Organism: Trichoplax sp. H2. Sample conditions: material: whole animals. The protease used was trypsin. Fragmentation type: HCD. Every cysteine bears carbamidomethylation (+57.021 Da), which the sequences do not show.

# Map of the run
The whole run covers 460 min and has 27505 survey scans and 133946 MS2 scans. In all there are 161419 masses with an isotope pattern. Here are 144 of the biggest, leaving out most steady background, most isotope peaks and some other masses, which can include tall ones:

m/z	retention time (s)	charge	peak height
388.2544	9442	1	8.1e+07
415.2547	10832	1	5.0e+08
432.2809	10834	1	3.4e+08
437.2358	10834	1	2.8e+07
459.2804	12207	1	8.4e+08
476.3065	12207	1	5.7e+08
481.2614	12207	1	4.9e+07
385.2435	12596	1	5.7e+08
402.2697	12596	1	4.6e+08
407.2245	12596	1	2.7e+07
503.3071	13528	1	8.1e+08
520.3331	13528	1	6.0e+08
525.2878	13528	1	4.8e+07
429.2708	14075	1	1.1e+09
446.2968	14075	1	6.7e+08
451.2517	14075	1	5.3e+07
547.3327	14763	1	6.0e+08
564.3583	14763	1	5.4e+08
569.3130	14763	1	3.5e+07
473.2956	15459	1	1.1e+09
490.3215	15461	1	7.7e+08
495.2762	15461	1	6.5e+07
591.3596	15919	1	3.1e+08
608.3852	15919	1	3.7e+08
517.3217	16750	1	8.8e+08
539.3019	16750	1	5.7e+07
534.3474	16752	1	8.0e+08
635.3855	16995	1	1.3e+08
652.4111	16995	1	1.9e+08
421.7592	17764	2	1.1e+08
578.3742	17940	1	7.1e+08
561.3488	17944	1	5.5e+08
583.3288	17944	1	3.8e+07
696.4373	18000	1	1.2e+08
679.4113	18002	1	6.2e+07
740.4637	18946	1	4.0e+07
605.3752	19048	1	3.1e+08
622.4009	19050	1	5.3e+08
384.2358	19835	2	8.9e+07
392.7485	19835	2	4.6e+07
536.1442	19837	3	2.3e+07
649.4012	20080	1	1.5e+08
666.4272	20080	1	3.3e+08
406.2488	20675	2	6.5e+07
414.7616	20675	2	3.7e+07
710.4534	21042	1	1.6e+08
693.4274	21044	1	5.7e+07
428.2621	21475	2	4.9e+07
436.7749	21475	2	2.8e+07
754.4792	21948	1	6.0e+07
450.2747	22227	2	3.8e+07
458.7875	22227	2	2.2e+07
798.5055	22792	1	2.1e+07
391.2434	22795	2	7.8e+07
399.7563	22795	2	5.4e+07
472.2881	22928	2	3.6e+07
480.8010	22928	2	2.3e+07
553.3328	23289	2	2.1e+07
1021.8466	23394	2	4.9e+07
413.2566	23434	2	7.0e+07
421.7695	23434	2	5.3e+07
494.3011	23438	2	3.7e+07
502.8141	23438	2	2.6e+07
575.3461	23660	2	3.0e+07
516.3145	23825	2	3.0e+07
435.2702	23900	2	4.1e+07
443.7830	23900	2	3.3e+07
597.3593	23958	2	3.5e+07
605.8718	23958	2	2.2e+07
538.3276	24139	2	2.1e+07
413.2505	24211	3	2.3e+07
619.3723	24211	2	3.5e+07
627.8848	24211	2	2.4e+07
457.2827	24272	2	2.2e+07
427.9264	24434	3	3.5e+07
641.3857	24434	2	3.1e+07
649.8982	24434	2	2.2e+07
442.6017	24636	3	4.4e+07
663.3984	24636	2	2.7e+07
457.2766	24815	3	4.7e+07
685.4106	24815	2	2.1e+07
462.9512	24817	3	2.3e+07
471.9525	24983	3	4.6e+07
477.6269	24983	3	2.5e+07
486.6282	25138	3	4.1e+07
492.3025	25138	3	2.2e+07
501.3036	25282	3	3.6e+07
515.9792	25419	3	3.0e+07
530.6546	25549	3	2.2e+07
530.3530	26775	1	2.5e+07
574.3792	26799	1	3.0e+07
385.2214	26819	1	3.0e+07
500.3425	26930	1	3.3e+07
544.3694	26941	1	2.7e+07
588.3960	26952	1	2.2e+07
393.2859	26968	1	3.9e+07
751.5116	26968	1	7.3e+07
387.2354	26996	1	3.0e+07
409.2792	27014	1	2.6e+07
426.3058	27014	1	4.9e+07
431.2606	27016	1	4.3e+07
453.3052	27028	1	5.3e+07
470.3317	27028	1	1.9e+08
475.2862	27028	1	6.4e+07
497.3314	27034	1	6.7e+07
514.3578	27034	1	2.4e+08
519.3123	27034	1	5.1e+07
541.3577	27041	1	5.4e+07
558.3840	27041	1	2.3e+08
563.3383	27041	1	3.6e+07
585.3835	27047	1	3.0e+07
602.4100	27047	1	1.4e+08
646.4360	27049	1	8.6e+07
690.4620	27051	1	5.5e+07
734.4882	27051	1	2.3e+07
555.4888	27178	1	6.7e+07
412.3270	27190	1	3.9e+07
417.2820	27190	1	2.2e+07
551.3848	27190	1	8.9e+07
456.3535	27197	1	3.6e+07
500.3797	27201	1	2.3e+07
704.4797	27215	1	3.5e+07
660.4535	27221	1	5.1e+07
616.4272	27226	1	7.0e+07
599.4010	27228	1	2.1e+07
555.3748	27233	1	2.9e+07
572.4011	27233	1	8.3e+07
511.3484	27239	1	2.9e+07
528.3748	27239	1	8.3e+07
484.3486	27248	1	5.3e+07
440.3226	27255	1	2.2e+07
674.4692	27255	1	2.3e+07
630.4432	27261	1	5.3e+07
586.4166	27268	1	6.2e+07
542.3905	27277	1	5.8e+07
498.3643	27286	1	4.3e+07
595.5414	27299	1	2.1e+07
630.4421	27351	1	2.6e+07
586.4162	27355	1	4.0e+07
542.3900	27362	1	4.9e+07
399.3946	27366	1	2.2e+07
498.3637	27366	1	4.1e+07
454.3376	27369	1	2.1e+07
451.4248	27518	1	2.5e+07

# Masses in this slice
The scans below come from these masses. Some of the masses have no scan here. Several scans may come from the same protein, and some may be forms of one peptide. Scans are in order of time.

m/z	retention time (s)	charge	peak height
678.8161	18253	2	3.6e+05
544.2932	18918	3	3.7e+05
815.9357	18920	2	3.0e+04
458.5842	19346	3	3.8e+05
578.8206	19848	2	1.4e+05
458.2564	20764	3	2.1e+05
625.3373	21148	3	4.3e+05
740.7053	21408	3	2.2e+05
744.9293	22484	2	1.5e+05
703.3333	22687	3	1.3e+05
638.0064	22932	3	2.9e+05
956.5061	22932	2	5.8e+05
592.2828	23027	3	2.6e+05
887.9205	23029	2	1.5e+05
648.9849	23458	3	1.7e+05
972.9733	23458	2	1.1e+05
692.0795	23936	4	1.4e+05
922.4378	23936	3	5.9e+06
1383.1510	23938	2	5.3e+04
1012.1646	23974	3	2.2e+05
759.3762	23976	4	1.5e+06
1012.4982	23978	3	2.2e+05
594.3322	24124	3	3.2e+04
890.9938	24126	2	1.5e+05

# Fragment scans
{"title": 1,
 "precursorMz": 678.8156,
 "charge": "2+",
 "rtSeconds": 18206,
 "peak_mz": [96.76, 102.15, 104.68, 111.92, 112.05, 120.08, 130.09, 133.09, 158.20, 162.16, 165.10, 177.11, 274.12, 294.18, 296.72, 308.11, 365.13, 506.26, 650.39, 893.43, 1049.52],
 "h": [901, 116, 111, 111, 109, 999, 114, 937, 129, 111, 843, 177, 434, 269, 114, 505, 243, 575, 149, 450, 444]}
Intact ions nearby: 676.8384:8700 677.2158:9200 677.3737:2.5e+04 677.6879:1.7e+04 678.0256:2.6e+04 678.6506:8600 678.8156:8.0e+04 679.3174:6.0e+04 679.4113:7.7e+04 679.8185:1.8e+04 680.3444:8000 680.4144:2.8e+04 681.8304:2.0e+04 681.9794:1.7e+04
Peak assignments: 120.08 (imm F); 130.09 (y(1)-NH3); 294.18 (y(2)); 308.11 (b(2)); 365.13 (b(3)); 506.26 (y(4)); 893.43 (y(8)); 1049.52 (y(10))
Peptide call: FCGVSQTAPDFK - 90%

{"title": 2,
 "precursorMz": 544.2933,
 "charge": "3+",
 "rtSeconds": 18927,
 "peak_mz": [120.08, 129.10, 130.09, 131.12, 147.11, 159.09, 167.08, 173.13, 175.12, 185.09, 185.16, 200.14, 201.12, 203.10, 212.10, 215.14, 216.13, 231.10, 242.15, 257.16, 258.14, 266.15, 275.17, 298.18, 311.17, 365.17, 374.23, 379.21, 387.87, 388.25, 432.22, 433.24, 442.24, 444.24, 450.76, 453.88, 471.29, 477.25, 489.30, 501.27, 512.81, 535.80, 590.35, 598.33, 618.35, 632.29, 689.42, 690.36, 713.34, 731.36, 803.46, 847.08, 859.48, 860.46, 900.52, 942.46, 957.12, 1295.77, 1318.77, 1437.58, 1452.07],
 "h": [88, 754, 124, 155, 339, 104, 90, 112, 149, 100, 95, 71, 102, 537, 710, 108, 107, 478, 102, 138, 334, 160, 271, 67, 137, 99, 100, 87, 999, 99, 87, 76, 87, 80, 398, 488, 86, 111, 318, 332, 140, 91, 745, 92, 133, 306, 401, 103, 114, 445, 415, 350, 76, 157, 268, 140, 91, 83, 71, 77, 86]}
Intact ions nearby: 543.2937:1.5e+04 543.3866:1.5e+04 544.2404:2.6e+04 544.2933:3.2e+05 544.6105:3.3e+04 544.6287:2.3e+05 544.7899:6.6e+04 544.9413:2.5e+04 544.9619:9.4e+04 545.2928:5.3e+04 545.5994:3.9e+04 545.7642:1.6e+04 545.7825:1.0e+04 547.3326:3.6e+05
Peak assignments: 129.10 (y(1)-H2O); 130.09 (y(1)-NH3); 147.11 (y(1)); 173.13 (int VT-CO); 200.14 (int KA); 201.12 (int VT); 203.10 (a(2)); 212.10 (int PN); 215.14 (int TI); 216.13 (int SK); 231.10 (b(2)); 242.15 (int IQ); 257.16 (y(2)-H2O); 258.14 (y(2)-NH3); 275.17 (y(2)); 311.17 (int VPN); 388.25 (y(3)); 442.24 (y(8)-NH3^2+); 444.24 (int TTIQ); 450.76 (y(8)^2+); 471.29 (y(4)-H2O); 489.30 (y(4)); 590.35 (y(5)); 632.29 (b(6)); 689.42 (y(6)); 731.36 (b(7)); 803.46 (y(7)); 900.52 (y(8)); 942.46 (b(9))
Peptide call: TESKADVPNVTTIQK - 99%

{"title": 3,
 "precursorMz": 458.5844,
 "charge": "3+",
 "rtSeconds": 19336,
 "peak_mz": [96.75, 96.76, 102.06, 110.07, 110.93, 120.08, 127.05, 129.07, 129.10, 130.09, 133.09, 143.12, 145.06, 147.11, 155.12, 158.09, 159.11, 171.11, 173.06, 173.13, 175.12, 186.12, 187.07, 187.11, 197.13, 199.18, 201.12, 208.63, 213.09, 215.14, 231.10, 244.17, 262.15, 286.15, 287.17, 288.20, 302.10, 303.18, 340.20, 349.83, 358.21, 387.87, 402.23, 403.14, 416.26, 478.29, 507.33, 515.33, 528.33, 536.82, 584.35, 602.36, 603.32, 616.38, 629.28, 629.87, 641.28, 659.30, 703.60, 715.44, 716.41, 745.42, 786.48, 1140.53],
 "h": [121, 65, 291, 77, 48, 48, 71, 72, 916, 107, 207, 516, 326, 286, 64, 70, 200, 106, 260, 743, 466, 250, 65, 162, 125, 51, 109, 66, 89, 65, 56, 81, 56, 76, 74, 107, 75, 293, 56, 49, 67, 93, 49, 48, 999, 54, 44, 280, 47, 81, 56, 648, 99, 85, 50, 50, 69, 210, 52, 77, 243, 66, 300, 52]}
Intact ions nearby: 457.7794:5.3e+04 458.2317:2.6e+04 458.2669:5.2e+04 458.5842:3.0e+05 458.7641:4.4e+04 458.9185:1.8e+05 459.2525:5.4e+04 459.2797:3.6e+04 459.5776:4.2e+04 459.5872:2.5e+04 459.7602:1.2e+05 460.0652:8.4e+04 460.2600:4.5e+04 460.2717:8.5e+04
Peak assignments: 102.06 (imm E); 145.06 (a(2)); 158.09 (y(1)-NH3); 159.11 (int SV-CO); 173.06 (b(2)); 173.13 (int LS-CO); 175.12 (y(1)); 186.12 (int GK); 187.07 (int GE); 187.11 (int SV); 201.12 (int LS); 208.63 (y(3)^2+); 213.09 (int ET-H2O); 231.10 (int ET); 286.15 (y(2)-NH3); 287.17 (int TGK); 302.10 (b(3)); 303.18 (y(2)); 358.21 (int TGKA); 403.14 (b(4)); 416.26 (y(3)); 515.33 (y(4)); 536.82 (y(10)^2+); 584.35 (y(5)-H2O); 602.36 (y(5)); 629.87 (y(12)^2+); 641.28 (b(7)-H2O); 659.30 (b(7)); 715.44 (y(6)); 786.48 (y(7))
Peptide call: N[Deamidated]GETGKALSVLQR - 99%

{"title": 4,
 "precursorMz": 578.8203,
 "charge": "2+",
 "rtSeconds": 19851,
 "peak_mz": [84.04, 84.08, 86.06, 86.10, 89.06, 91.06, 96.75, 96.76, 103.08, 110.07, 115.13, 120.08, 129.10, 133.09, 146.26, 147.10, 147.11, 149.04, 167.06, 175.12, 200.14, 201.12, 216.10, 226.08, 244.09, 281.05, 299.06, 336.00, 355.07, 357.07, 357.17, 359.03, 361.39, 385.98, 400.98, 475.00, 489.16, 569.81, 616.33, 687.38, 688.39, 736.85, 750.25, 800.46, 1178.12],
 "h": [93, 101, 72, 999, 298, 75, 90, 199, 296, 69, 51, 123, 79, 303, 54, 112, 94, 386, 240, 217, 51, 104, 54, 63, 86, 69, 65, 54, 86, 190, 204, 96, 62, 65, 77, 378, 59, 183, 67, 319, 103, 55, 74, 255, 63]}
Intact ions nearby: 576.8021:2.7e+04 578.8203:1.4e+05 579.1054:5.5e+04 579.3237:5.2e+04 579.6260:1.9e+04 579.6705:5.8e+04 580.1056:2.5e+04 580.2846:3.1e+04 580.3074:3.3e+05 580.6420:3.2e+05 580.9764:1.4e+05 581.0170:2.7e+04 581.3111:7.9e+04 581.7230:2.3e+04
Peak assignments: 84.04 (imm E-H2O); 86.10 (imm L/I); 175.12 (y(1)); 216.10 (a(2)); 226.08 (b(2)-H2O); 244.09 (b(2)); 357.17 (b(3)); 569.81 (prec-H2O^2+); 616.33 (y(5)); 687.38 (y(6)); 800.46 (y(7))
Peptide call: QDLLAEQLAR - 99%

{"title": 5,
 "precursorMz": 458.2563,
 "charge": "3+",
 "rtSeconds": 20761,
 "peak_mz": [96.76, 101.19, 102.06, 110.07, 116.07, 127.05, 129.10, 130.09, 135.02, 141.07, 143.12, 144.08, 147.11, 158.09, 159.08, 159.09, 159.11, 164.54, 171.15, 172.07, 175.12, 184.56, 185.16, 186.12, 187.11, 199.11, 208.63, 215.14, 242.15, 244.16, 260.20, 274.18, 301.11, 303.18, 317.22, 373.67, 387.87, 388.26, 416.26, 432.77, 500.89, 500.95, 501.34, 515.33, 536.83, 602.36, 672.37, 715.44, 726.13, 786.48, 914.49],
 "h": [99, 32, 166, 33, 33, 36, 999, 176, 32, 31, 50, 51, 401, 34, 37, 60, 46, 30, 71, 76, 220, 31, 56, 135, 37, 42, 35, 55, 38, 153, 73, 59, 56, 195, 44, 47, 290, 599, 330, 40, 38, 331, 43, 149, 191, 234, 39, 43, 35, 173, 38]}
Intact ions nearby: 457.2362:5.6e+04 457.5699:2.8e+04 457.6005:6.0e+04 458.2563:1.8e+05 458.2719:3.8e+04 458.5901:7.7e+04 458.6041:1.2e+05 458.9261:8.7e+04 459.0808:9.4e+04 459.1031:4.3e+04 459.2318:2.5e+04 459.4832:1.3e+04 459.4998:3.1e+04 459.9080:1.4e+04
Relative to scan 3, this peptide measures about 0.98 Da lighter. Shared peaks include scan 3's y(2), y(3), y(3)^2+, y(4), y(5), y(6), y(7) and y(10)^2+. Moved by the same mass: that scan's b(2) to 172.07, b(3) to 301.11.
Peak assignments: 102.06 (imm E); 144.08 (a(2)); 158.09 (y(1)-NH3); 172.07 (b(2)); 175.12 (y(1)); 208.63 (y(3)^2+); 301.11 (b(3)); 303.18 (y(2)); 416.26 (y(3)); 515.33 (y(4)); 536.83 (y(10)^2+); 602.36 (y(5)); 715.44 (y(6)); 786.48 (y(7))
Peptide call: NGETGKALSVLQR - 99%

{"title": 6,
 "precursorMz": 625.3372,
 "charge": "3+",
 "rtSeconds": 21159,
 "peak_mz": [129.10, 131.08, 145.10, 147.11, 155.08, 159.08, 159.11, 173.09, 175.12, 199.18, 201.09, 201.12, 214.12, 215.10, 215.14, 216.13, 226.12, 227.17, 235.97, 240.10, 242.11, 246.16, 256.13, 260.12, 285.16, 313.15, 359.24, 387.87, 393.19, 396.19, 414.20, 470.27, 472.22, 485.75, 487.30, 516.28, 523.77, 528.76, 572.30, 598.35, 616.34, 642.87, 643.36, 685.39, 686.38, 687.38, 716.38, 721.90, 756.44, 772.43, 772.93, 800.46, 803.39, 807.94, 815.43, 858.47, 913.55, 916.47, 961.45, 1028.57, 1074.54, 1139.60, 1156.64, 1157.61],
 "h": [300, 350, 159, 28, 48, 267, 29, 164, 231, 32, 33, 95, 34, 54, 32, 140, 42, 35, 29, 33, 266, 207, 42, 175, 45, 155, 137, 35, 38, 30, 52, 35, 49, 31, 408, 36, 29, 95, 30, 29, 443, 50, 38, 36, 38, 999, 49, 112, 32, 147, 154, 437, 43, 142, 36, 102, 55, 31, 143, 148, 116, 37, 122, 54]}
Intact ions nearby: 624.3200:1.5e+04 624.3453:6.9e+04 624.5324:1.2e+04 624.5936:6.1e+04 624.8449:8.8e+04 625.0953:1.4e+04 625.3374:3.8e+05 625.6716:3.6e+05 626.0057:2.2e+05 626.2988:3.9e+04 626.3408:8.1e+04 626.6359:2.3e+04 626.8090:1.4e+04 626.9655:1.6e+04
Relative to scan 4, the neutral mass is about 717.36 Da heavier. Recurring here: scan 4's y(1), y(5), y(6) and y(7). Shifted by that mass: scan 4's b(2) to 961.45 (b(10) here), b(3) to 1074.54 (b(11) here).
Peak assignments: 131.08 (a(2)); 145.10 (int AT-CO); 155.08 (int AT-H2O); 159.08 (b(2)); 173.09 (int AT); 175.12 (y(1)); 199.18 (int LL-CO); 201.09 (int AE); 216.13 (int SK); 227.17 (int LL); 242.11 (b(3)-H2O); 246.16 (y(2)); 260.12 (b(3)); 313.15 (b(4)-H2O); 359.24 (y(3)); 414.20 (b(5)-H2O); 470.27 (y(4)-NH3); 472.22 (b(10)-H2O^2+); 487.30 (y(4)); 528.76 (b(11)-H2O^2+); 616.34 (y(5)); 642.87 (y(11)^2+); 686.38 (y(12)^2+); 687.38 (y(6)); 721.90 (y(13)^2+); 772.43 (y(14)^2+); 772.93 (y(14)^2+ 13C); 800.46 (y(7)); 807.94 (y(15)^2+); 858.47 (y(16)^2+); 913.55 (y(8)); 961.45 (b(10)); 1028.57 (y(9)); 1074.54 (b(11)); 1139.60 (y(10)-NH3); 1156.64 (y(10))
Peptide call: SATATASKQDLLAEQLAR - 99%

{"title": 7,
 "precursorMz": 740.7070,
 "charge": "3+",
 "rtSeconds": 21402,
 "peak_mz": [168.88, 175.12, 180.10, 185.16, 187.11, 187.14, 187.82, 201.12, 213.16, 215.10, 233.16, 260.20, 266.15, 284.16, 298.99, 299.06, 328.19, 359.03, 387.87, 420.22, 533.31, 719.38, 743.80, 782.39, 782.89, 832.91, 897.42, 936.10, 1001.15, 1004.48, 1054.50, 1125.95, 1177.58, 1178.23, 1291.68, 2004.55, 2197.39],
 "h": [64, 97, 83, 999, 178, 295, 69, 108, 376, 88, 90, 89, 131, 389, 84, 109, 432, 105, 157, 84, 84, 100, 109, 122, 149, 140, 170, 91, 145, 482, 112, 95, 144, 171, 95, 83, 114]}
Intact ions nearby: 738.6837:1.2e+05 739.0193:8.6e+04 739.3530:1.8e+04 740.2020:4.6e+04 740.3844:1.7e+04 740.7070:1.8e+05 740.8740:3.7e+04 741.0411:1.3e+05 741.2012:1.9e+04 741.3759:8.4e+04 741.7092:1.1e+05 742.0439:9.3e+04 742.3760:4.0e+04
Peak assignments: 185.16 (a(2)); 187.11 (int VD-CO); 201.12 (int SL); 213.16 (b(2)); 215.10 (int VD); 260.20 (y(2)); 328.19 (b(3)); 420.22 (y(3)); 533.31 (y(4)); 719.38 (y(6)); 782.39 (y(15)^2+); 782.89 (y(15)^2+ 13C); 832.91 (y(16)^2+); 897.42 (y(17)^2+); 1004.48 (y(19)^2+); 1177.58 (y(11))
Peptide call: IVDVETGESLGTGKDGELCIK - 99%

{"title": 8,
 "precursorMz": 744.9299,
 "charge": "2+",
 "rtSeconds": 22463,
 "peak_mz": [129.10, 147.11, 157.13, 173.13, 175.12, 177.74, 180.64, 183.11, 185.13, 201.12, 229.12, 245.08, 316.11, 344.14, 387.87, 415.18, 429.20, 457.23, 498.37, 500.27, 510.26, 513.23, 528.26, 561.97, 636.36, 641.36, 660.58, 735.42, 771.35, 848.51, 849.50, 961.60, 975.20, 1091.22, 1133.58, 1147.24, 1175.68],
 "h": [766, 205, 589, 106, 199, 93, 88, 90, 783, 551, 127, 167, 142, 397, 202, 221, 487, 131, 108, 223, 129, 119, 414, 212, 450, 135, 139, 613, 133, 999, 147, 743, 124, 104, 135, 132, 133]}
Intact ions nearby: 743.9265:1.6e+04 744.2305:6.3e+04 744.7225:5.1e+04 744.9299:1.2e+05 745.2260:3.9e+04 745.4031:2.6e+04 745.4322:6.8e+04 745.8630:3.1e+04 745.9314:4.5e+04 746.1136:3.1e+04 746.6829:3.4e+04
Peak assignments: 129.10 (y(1)-H2O); 147.11 (y(1)); 157.13 (a(2)); 173.13 (int VT-CO); 183.11 (int VT-H2O); 185.13 (b(2)); 201.12 (int VT); 245.08 (int ED); 316.11 (int AED); 344.14 (int EDV); 429.20 (b(4)); 457.23 (int EDVI); 500.27 (a(5)); 510.26 (b(5)-H2O); 528.26 (b(5)); 636.36 (y(6)); 641.36 (b(6)); 735.42 (y(7)); 848.51 (y(8)); 961.60 (y(9)); 1175.68 (y(11))
Peptide call: LAEDVIIVTSSLTK - 99%

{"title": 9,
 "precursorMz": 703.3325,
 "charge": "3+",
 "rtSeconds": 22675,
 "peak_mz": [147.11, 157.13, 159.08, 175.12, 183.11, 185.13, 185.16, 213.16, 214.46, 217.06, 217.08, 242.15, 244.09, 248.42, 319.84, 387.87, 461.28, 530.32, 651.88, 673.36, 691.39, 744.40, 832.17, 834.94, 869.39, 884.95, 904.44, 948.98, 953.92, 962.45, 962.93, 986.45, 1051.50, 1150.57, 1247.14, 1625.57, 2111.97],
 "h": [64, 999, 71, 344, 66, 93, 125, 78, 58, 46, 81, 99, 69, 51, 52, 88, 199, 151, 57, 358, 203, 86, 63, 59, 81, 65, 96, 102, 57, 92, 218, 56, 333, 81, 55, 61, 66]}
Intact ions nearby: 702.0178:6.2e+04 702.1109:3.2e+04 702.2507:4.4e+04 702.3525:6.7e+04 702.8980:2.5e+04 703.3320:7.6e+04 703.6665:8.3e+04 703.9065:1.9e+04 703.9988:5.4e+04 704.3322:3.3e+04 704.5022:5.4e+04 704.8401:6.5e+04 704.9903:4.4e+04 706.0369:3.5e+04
Peak assignments: 157.13 (a(2)); 159.08 (int GT); 175.12 (y(1)); 185.13 (b(2)); 242.15 (b(3)); 244.09 (int NE); 461.28 (y(4)); 673.36 (y(6)); 744.40 (y(7)); 869.39 (y(15)^2+); 904.44 (y(8)); 953.92 (y(17)-NH3^2+); 962.45 (y(17)^2+); 1051.50 (y(9)); 1150.57 (y(10))
Peptide call: AIGEGTWNEVFCAPDSAKR - 99%

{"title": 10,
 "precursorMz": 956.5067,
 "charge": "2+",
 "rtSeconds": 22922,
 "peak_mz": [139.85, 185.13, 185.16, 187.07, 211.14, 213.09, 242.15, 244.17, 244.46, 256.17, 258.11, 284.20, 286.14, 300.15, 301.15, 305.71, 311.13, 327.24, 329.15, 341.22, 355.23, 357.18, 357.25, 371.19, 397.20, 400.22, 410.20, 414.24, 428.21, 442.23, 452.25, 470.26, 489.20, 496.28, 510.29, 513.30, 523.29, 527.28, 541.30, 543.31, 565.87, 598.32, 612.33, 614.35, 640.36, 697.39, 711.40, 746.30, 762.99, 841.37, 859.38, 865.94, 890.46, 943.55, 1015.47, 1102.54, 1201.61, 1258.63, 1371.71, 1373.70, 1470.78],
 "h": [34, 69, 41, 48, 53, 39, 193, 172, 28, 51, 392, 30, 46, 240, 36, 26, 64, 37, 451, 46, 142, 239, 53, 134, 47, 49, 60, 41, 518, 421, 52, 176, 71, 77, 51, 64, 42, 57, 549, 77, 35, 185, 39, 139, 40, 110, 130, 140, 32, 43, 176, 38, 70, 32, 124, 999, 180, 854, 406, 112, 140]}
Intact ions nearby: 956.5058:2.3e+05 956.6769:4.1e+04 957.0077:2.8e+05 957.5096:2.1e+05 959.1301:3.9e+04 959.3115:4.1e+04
Peak assignments: 185.13 (b(2)); 187.07 (int AD); 211.14 (int LP); 213.09 (int PD); 242.15 (int AAV); 244.17 (y(2)); 258.11 (int ADA); 284.20 (int AVI); 300.15 (b(3)); 329.15 (int ADAA); 341.22 (int AVIG); 355.23 (int AAVI); 357.18 (int DAAV); 357.25 (y(3)); 371.19 (b(4)); 414.24 (a(5)); 442.23 (b(5)); 489.20 (int PDFE); 513.30 (a(6)); 523.29 (b(6)-H2O); 541.30 (b(6)); 543.31 (y(5)); 614.35 (y(6)); 711.40 (b(8)); 890.46 (y(8)); 1102.54 (y(10)); 1201.61 (y(11)); 1258.63 (y(12)); 1371.71 (y(13)); 1470.78 (y(14))
Peptide call: IADAAVIGVPDFEAGELPK - 99%

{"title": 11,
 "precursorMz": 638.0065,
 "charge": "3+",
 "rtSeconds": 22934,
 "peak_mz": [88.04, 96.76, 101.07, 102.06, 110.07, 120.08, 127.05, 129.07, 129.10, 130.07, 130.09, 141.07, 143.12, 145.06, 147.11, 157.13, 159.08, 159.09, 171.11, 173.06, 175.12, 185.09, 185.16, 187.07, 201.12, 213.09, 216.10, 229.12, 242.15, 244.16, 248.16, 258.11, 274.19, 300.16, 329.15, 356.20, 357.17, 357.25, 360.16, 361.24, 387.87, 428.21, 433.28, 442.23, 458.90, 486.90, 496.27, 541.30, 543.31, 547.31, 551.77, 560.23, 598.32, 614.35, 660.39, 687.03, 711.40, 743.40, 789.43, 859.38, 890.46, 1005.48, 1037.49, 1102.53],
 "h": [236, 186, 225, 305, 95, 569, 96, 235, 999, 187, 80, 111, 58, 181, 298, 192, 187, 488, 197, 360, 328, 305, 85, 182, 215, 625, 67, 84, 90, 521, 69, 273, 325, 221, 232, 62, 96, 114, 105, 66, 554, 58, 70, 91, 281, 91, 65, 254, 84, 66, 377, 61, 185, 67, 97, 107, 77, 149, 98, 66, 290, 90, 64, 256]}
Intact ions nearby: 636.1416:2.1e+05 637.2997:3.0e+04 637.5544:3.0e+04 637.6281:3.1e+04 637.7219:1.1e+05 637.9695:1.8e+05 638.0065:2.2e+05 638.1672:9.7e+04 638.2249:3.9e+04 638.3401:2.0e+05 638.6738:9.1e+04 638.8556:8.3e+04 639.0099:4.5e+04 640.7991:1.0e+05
The same neutral mass as scan 10, at another charge and at about the same time. The peaks in common include scan 10's b(6), b(8), y(2), y(3), y(5), y(6), y(8) and y(10).
Peak assignments: 88.04 (imm D); 102.06 (imm E); 120.08 (imm F); 129.10 (y(1)-H2O); 130.09 (y(1)-NH3); 147.11 (y(1)); 157.13 (a(2)); 242.15 (int AAV); 244.16 (y(2)); 258.11 (int ADA); 300.16 (b(3)); 329.15 (int ADAA); 357.17 (int DAAV); 357.25 (y(3)); 360.16 (int PDF); 442.23 (b(5)); 541.30 (b(6)); 543.31 (y(5)); 551.77 (y(10)^2+); 614.35 (y(6)); 711.40 (b(8)); 743.40 (y(7)); 890.46 (y(8)); 1005.48 (y(9)); 1102.53 (y(10))
Peptide call: IADAAVIGVPDFEAGELPK - 98%

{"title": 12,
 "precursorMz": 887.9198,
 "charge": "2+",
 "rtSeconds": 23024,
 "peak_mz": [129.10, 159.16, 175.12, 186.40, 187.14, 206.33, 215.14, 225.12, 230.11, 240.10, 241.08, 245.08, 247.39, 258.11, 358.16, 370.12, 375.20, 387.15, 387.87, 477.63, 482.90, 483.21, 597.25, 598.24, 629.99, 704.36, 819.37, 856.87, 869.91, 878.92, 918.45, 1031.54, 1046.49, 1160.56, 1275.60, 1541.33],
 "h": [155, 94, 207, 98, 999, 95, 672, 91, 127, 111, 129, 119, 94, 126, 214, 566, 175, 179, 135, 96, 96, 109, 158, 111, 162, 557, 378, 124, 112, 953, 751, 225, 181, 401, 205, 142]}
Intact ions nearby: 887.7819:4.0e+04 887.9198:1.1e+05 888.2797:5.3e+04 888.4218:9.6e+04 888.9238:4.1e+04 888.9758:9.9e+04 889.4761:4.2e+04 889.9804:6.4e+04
Peak assignments: 175.12 (y(1)); 230.11 (a(2)); 240.10 (b(2)-H2O); 241.08 (b(2)-NH3); 245.08 (int DE); 258.11 (b(2)); 358.16 (int ELD); 370.12 (b(3)-NH3); 375.20 (y(3)); 387.15 (b(3)); 483.21 (b(4)-NH3); 597.25 (b(5)-H2O); 598.24 (b(5)-NH3); 704.36 (y(6)); 819.37 (y(7)); 878.92 (prec-H2O^2+); 918.45 (y(8)); 1031.54 (y(9)); 1160.56 (y(10)); 1275.60 (y(11))
Peptide call: QEELDEIVDSIEAER - 99%

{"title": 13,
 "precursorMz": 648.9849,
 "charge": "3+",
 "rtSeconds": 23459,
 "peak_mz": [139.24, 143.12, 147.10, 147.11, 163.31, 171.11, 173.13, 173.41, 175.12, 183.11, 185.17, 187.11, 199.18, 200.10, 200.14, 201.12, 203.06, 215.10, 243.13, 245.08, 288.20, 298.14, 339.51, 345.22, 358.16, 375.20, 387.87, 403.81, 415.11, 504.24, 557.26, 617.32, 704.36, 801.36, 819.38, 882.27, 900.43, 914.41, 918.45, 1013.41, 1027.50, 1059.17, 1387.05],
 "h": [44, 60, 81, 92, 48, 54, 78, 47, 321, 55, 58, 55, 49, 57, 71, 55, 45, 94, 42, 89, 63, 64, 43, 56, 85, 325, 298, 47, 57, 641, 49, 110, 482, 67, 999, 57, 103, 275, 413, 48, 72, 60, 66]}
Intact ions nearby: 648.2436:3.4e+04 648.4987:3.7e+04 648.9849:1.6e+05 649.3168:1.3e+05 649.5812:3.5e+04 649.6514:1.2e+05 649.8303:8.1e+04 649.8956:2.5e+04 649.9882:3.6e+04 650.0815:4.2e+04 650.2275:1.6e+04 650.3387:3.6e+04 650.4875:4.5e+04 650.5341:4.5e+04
Against scan 12, this peptide measures about 170.11 Da heavier. Recurring here: scan 12's y(1), y(3), y(6), y(7) and y(8). Shifted by that mass: that scan's b(3) to 557.26 (b(5) here).
Peak assignments: 143.12 (a(2)); 171.11 (b(2)); 173.13 (int SI-CO); 175.12 (y(1)); 183.11 (int SI-H2O); 187.11 (int VD-CO); 200.10 (int AQ); 201.12 (int SI); 203.06 (int DS); 215.10 (int VD); 243.13 (int EL); 245.08 (int DE); 358.16 (int ELD); 375.20 (y(3)); 504.24 (y(4)); 557.26 (b(5)); 617.32 (y(5)); 704.36 (y(6)); 801.36 (y(7)-H2O); 819.38 (y(7)); 900.43 (y(8)-H2O); 914.41 (b(8)); 918.45 (y(8)); 1027.50 (b(9))
Peptide call: VAQEELDEIVDSIEAER - 99%

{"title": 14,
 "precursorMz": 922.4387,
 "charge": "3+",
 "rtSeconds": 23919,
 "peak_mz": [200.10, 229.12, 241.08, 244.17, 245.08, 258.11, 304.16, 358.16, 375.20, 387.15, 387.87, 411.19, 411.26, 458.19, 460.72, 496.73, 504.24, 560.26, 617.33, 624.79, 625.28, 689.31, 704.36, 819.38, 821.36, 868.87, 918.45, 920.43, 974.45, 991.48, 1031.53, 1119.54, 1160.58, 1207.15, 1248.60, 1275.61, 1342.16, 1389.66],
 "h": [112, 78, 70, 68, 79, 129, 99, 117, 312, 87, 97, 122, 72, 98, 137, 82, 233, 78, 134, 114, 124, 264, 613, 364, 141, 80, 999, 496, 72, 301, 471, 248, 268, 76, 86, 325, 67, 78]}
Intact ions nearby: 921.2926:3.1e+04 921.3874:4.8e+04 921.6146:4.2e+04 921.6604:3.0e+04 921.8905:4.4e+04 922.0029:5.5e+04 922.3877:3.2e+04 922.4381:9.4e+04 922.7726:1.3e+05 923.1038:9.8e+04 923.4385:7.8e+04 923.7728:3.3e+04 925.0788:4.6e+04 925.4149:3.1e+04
Relative to scan 13, the neutral mass is about 820.36 Da heavier. Recurring here: that scan's y(3), y(4), y(5), y(6), y(7) and y(8). Moved by the same mass: scan 13's b(2) to 991.48 (b(11) here).
Peak assignments: 200.10 (b(3)); 229.12 (int LD); 245.08 (int DE); 258.11 (int QE); 304.16 (y(2)); 358.16 (int ELD); 375.20 (y(3)); 387.15 (int QEE); 411.19 (b(9)^2+); 458.19 (int AQEE); 460.72 (b(10)^2+); 504.24 (y(4)); 560.26 (b(12)^2+); 617.33 (y(5)); 624.79 (b(13)^2+); 689.31 (b(14)^2+); 704.36 (y(6)); 819.38 (y(7)); 821.36 (b(9)); 918.45 (y(8)); 920.43 (b(10)); 974.45 (b(11)-NH3); 991.48 (b(11)); 1031.53 (y(9)); 1119.54 (b(12)); 1160.58 (y(10)); 1275.61 (y(11))
Peptide call: AGAHGQNANVAQEELDEIVDSIEAER - 99%

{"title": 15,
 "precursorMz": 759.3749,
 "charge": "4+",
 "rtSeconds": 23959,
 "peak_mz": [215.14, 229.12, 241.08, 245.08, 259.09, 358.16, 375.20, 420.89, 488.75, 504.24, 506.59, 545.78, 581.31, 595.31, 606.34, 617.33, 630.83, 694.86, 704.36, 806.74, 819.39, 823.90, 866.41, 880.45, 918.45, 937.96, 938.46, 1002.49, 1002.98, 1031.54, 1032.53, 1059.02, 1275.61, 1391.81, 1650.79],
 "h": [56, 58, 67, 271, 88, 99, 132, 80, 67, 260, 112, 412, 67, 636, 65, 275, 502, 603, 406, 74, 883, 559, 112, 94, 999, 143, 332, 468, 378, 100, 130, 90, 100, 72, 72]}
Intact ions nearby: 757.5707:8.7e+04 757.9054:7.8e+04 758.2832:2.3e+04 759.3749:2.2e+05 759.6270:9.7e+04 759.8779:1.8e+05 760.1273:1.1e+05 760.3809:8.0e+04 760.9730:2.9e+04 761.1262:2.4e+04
Against scan 14, this peptide measures about 269.18 Da heavier. Shared peaks include that scan's y(3), y(4), y(5), y(6), y(7), y(8), y(9) and y(11). Moved by the same mass, divided by the ion's charge: scan 14's b(9)^2+ to 545.78 (b(11)^2+ here), b(10)^2+ to 595.31 (b(12)^2+ here), b(12)^2+ to 694.86 (b(14)^2+ here), b(14)^2+ to 823.90 (b(16)^2+ here).
Peak assignments: 229.12 (int LD); 241.08 (int EE-H2O); 245.08 (int DE); 259.09 (int EE); 358.16 (int ELD); 375.20 (y(3)); 420.89 (b(13)^3+); 488.75 (b(10)^2+); 504.24 (y(4)); 506.59 (b(15)^3+); 545.78 (b(11)^2+); 595.31 (b(12)^2+); 606.34 (b(6)); 617.33 (y(5)); 630.83 (b(13)^2+); 694.86 (b(14)^2+); 704.36 (y(6)); 819.39 (y(7)); 823.90 (b(16)^2+); 880.45 (b(17)^2+); 918.45 (y(8)); 937.96 (b(18)^2+); 1002.49 (b(19)^2+); 1031.54 (y(9)); 1059.02 (b(20)^2+); 1275.61 (y(11))
Peptide call: LRAGAHGQNANVAQEELDEIVDSIEAER - 99%

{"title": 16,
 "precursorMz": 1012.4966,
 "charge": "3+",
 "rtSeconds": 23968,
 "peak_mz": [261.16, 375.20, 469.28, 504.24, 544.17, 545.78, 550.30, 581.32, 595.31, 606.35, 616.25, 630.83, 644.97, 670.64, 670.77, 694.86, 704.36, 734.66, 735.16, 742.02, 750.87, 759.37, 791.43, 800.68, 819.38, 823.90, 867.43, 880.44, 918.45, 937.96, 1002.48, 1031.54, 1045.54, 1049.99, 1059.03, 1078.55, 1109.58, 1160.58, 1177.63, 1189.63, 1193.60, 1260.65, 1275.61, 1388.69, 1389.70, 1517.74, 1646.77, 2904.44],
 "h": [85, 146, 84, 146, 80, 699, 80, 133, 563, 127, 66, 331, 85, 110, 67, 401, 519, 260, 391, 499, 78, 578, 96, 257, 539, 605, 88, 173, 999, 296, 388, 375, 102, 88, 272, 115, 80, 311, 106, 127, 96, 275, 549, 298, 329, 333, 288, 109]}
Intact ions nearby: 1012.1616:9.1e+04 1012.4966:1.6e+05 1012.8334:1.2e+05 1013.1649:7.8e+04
Peak assignments: 375.20 (y(3)); 469.28 (b(5)); 504.24 (y(4)); 545.78 (b(11)^2+); 595.31 (b(12)^2+); 606.35 (b(6)); 630.83 (b(13)^2+); 694.86 (b(14)^2+); 704.36 (y(6)); 750.87 (b(15)-NH3^2+); 759.37 (b(15)^2+); 791.43 (b(8)); 819.38 (y(7)); 823.90 (b(16)^2+); 880.44 (b(17)^2+); 918.45 (y(8)); 937.96 (b(18)^2+); 1002.48 (b(19)^2+); 1031.54 (y(9)); 1059.03 (b(20)^2+); 1160.58 (y(10)); 1189.63 (b(12)); 1260.65 (b(13)); 1275.61 (y(11)); 1388.69 (y(12)); 1389.70 (y(12) 13C); 1517.74 (b(15))
Peptide call: LRAGAHGQNANVAQEELDEIVDSIEAER selected as M+1 - 99%

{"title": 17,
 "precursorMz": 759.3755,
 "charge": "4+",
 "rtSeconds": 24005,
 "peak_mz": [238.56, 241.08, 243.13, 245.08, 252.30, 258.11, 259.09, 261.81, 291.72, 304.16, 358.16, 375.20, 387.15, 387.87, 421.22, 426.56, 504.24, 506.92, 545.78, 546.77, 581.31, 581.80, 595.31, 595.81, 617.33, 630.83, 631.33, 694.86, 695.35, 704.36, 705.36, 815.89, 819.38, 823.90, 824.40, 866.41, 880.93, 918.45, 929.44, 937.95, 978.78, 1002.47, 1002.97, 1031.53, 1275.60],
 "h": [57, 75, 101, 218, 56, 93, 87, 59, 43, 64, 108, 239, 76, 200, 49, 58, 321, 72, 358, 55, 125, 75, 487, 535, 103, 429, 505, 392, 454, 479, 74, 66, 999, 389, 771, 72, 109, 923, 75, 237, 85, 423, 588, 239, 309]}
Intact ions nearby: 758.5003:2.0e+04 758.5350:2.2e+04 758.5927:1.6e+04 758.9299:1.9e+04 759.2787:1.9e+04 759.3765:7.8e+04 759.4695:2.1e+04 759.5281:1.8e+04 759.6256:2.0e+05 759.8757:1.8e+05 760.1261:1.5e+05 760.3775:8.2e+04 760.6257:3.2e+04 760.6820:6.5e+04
Same precursor as scan 15. The peaks in common include scan 15's y(3), y(4), y(5), y(6), y(7), y(8), y(9) and y(11).
Peak assignments: 241.08 (int EE-H2O); 243.13 (int EL); 245.08 (int DE); 258.11 (int QE); 259.09 (int EE); 304.16 (y(2)); 358.16 (int ELD); 375.20 (y(3)); 387.15 (int QEE); 504.24 (y(4)); 545.78 (b(11)^2+); 595.31 (b(12)^2+); 595.81 (b(12)^2+ 13C); 617.33 (y(5)); 630.83 (b(13)^2+); 631.33 (b(13)^2+ 13C); 694.86 (b(14)^2+); 695.35 (b(14)^2+ 13C); 704.36 (y(6)); 819.38 (y(7)); 823.90 (b(16)^2+); 918.45 (y(8)); 929.44 (b(18)-NH3^2+); 937.95 (b(18)^2+); 1002.47 (b(19)^2+); 1002.97 (b(19)^2+ 13C); 1031.53 (y(9)); 1275.60 (y(11))
Peptide call: LRAGAHGQNANVAQEELDEIVDSIEAER - 99%

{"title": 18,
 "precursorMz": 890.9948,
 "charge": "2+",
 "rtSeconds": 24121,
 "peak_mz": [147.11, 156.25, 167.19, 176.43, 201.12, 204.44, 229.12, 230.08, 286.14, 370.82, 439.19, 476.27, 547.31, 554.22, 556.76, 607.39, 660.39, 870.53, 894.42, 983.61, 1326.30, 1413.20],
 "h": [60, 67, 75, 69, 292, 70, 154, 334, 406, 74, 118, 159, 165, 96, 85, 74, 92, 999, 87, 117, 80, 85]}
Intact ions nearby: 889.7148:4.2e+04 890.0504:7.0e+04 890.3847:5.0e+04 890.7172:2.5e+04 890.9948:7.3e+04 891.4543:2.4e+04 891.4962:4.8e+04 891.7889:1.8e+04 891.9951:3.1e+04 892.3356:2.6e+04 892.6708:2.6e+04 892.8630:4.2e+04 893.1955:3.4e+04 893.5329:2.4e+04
Peak assignments: 147.11 (y(1)); 201.12 (int DI-CO); 229.12 (int DI); 230.08 (b(3)); 439.19 (b(6)-H2O); 476.27 (y(4)); 547.31 (y(5)); 554.22 (b(7)-NH3); 660.39 (y(6)); 870.53 (y(8)); 983.61 (y(9))
Peptide call: DGGLGGNLNIPLLADITK - 90%

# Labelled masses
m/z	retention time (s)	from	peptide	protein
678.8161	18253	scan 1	FCGVSQTAPDFK	thioredoxin-dependent peroxiredoxin (B3RUE8)
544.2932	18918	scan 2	TESKADVPNVTTIQK	Coatomer subunit gamma (B3RUL7)
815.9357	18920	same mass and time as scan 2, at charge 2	TESKADVPNVTTIQK	Coatomer subunit gamma (B3RUL7)
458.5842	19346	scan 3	N[Deamidated]GETGKALSVLQR	Major facilitator superfamily (MFS) profile domain-containing protein (B3S799)
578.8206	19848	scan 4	QDLLAEQLAR	Coatomer subunit gamma (B3RUL7)
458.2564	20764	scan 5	NGETGKALSVLQR	Major facilitator superfamily (MFS) profile domain-containing protein (B3S799)
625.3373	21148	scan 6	SATATASKQDLLAEQLAR	Coatomer subunit gamma (B3RUL7)
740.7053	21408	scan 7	IVDVETGESLGTGKDGELCIK	Luciferin 4-monooxygenase (B3RK46)
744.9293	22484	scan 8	LAEDVIIVTSSLTK	Coatomer subunit gamma (B3RUL7)
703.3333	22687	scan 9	AIGEGTWNEVFCAPDSAKR	Major facilitator superfamily (MFS) profile domain-containing protein (B3S799)
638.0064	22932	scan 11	IADAAVIGVPDFEAGELPK	Luciferin 4-monooxygenase (B3RK46)
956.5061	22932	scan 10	IADAAVIGVPDFEAGELPK	Luciferin 4-monooxygenase (B3RK46)
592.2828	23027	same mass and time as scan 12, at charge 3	QEELDEIVDSIEAER	Major facilitator superfamily (MFS) profile domain-containing protein (B3S799)
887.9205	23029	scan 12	QEELDEIVDSIEAER	Major facilitator superfamily (MFS) profile domain-containing protein (B3S799)
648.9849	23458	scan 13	VAQEELDEIVDSIEAER	Major facilitator superfamily (MFS) profile domain-containing protein (B3S799)
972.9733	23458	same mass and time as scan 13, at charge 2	VAQEELDEIVDSIEAER	Major facilitator superfamily (MFS) profile domain-containing protein (B3S799)
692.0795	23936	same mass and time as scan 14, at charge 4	AGAHGQNANVAQEELDEIVDSIEAER	Major facilitator superfamily (MFS) profile domain-containing protein (B3S799)
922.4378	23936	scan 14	AGAHGQNANVAQEELDEIVDSIEAER	Major facilitator superfamily (MFS) profile domain-containing protein (B3S799)
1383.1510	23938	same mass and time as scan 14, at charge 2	AGAHGQNANVAQEELDEIVDSIEAER	Major facilitator superfamily (MFS) profile domain-containing protein (B3S799)
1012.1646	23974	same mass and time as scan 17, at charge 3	LRAGAHGQNANVAQEELDEIVDSIEAER	Major facilitator superfamily (MFS) profile domain-containing protein (B3S799)
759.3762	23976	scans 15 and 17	LRAGAHGQNANVAQEELDEIVDSIEAER	Major facilitator superfamily (MFS) profile domain-containing protein (B3S799)
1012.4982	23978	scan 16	LRAGAHGQNANVAQEELDEIVDSIEAER selected as M+1	Major facilitator superfamily (MFS) profile domain-containing protein (B3S799)
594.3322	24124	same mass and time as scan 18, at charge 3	DGGLGGNLNIPLLADITK	thioredoxin-dependent peroxiredoxin (B3RUE8)
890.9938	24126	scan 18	DGGLGGNLNIPLLADITK	thioredoxin-dependent peroxiredoxin (B3RUE8)

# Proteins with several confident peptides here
- Scans 1 and 18: 2 peptides of thioredoxin-dependent peroxiredoxin (TRIADDRAFT_37495, B3RUE8, Trichoplax adhaerens). These scans cover residues 53-64 and 141-158 of its 246 residues.
- Scans 2, 4, 6 and 8: 4 peptides of Coatomer subunit gamma (TRIADDRAFT_55337, B3RUL7, Trichoplax adhaerens). These scans cover residues 99-112 and 559-591 of its 846 residues.
- Scans 3, 5, 9, 12, 13, 14, 15, 16 and 17: 6 peptides of Major facilitator superfamily (MFS) profile domain-containing protein (TRIADDRAFT_64243, B3S799, Trichoplax adhaerens). These scans cover residues 227-286 of its 499 residues.
- Scans 7, 10 and 11: 2 peptides of Luciferin 4-monooxygenase (TRIADDRAFT_20283, B3RK46, Trichoplax adhaerens). These scans cover residues 365-385 and 456-474 of its 536 residues.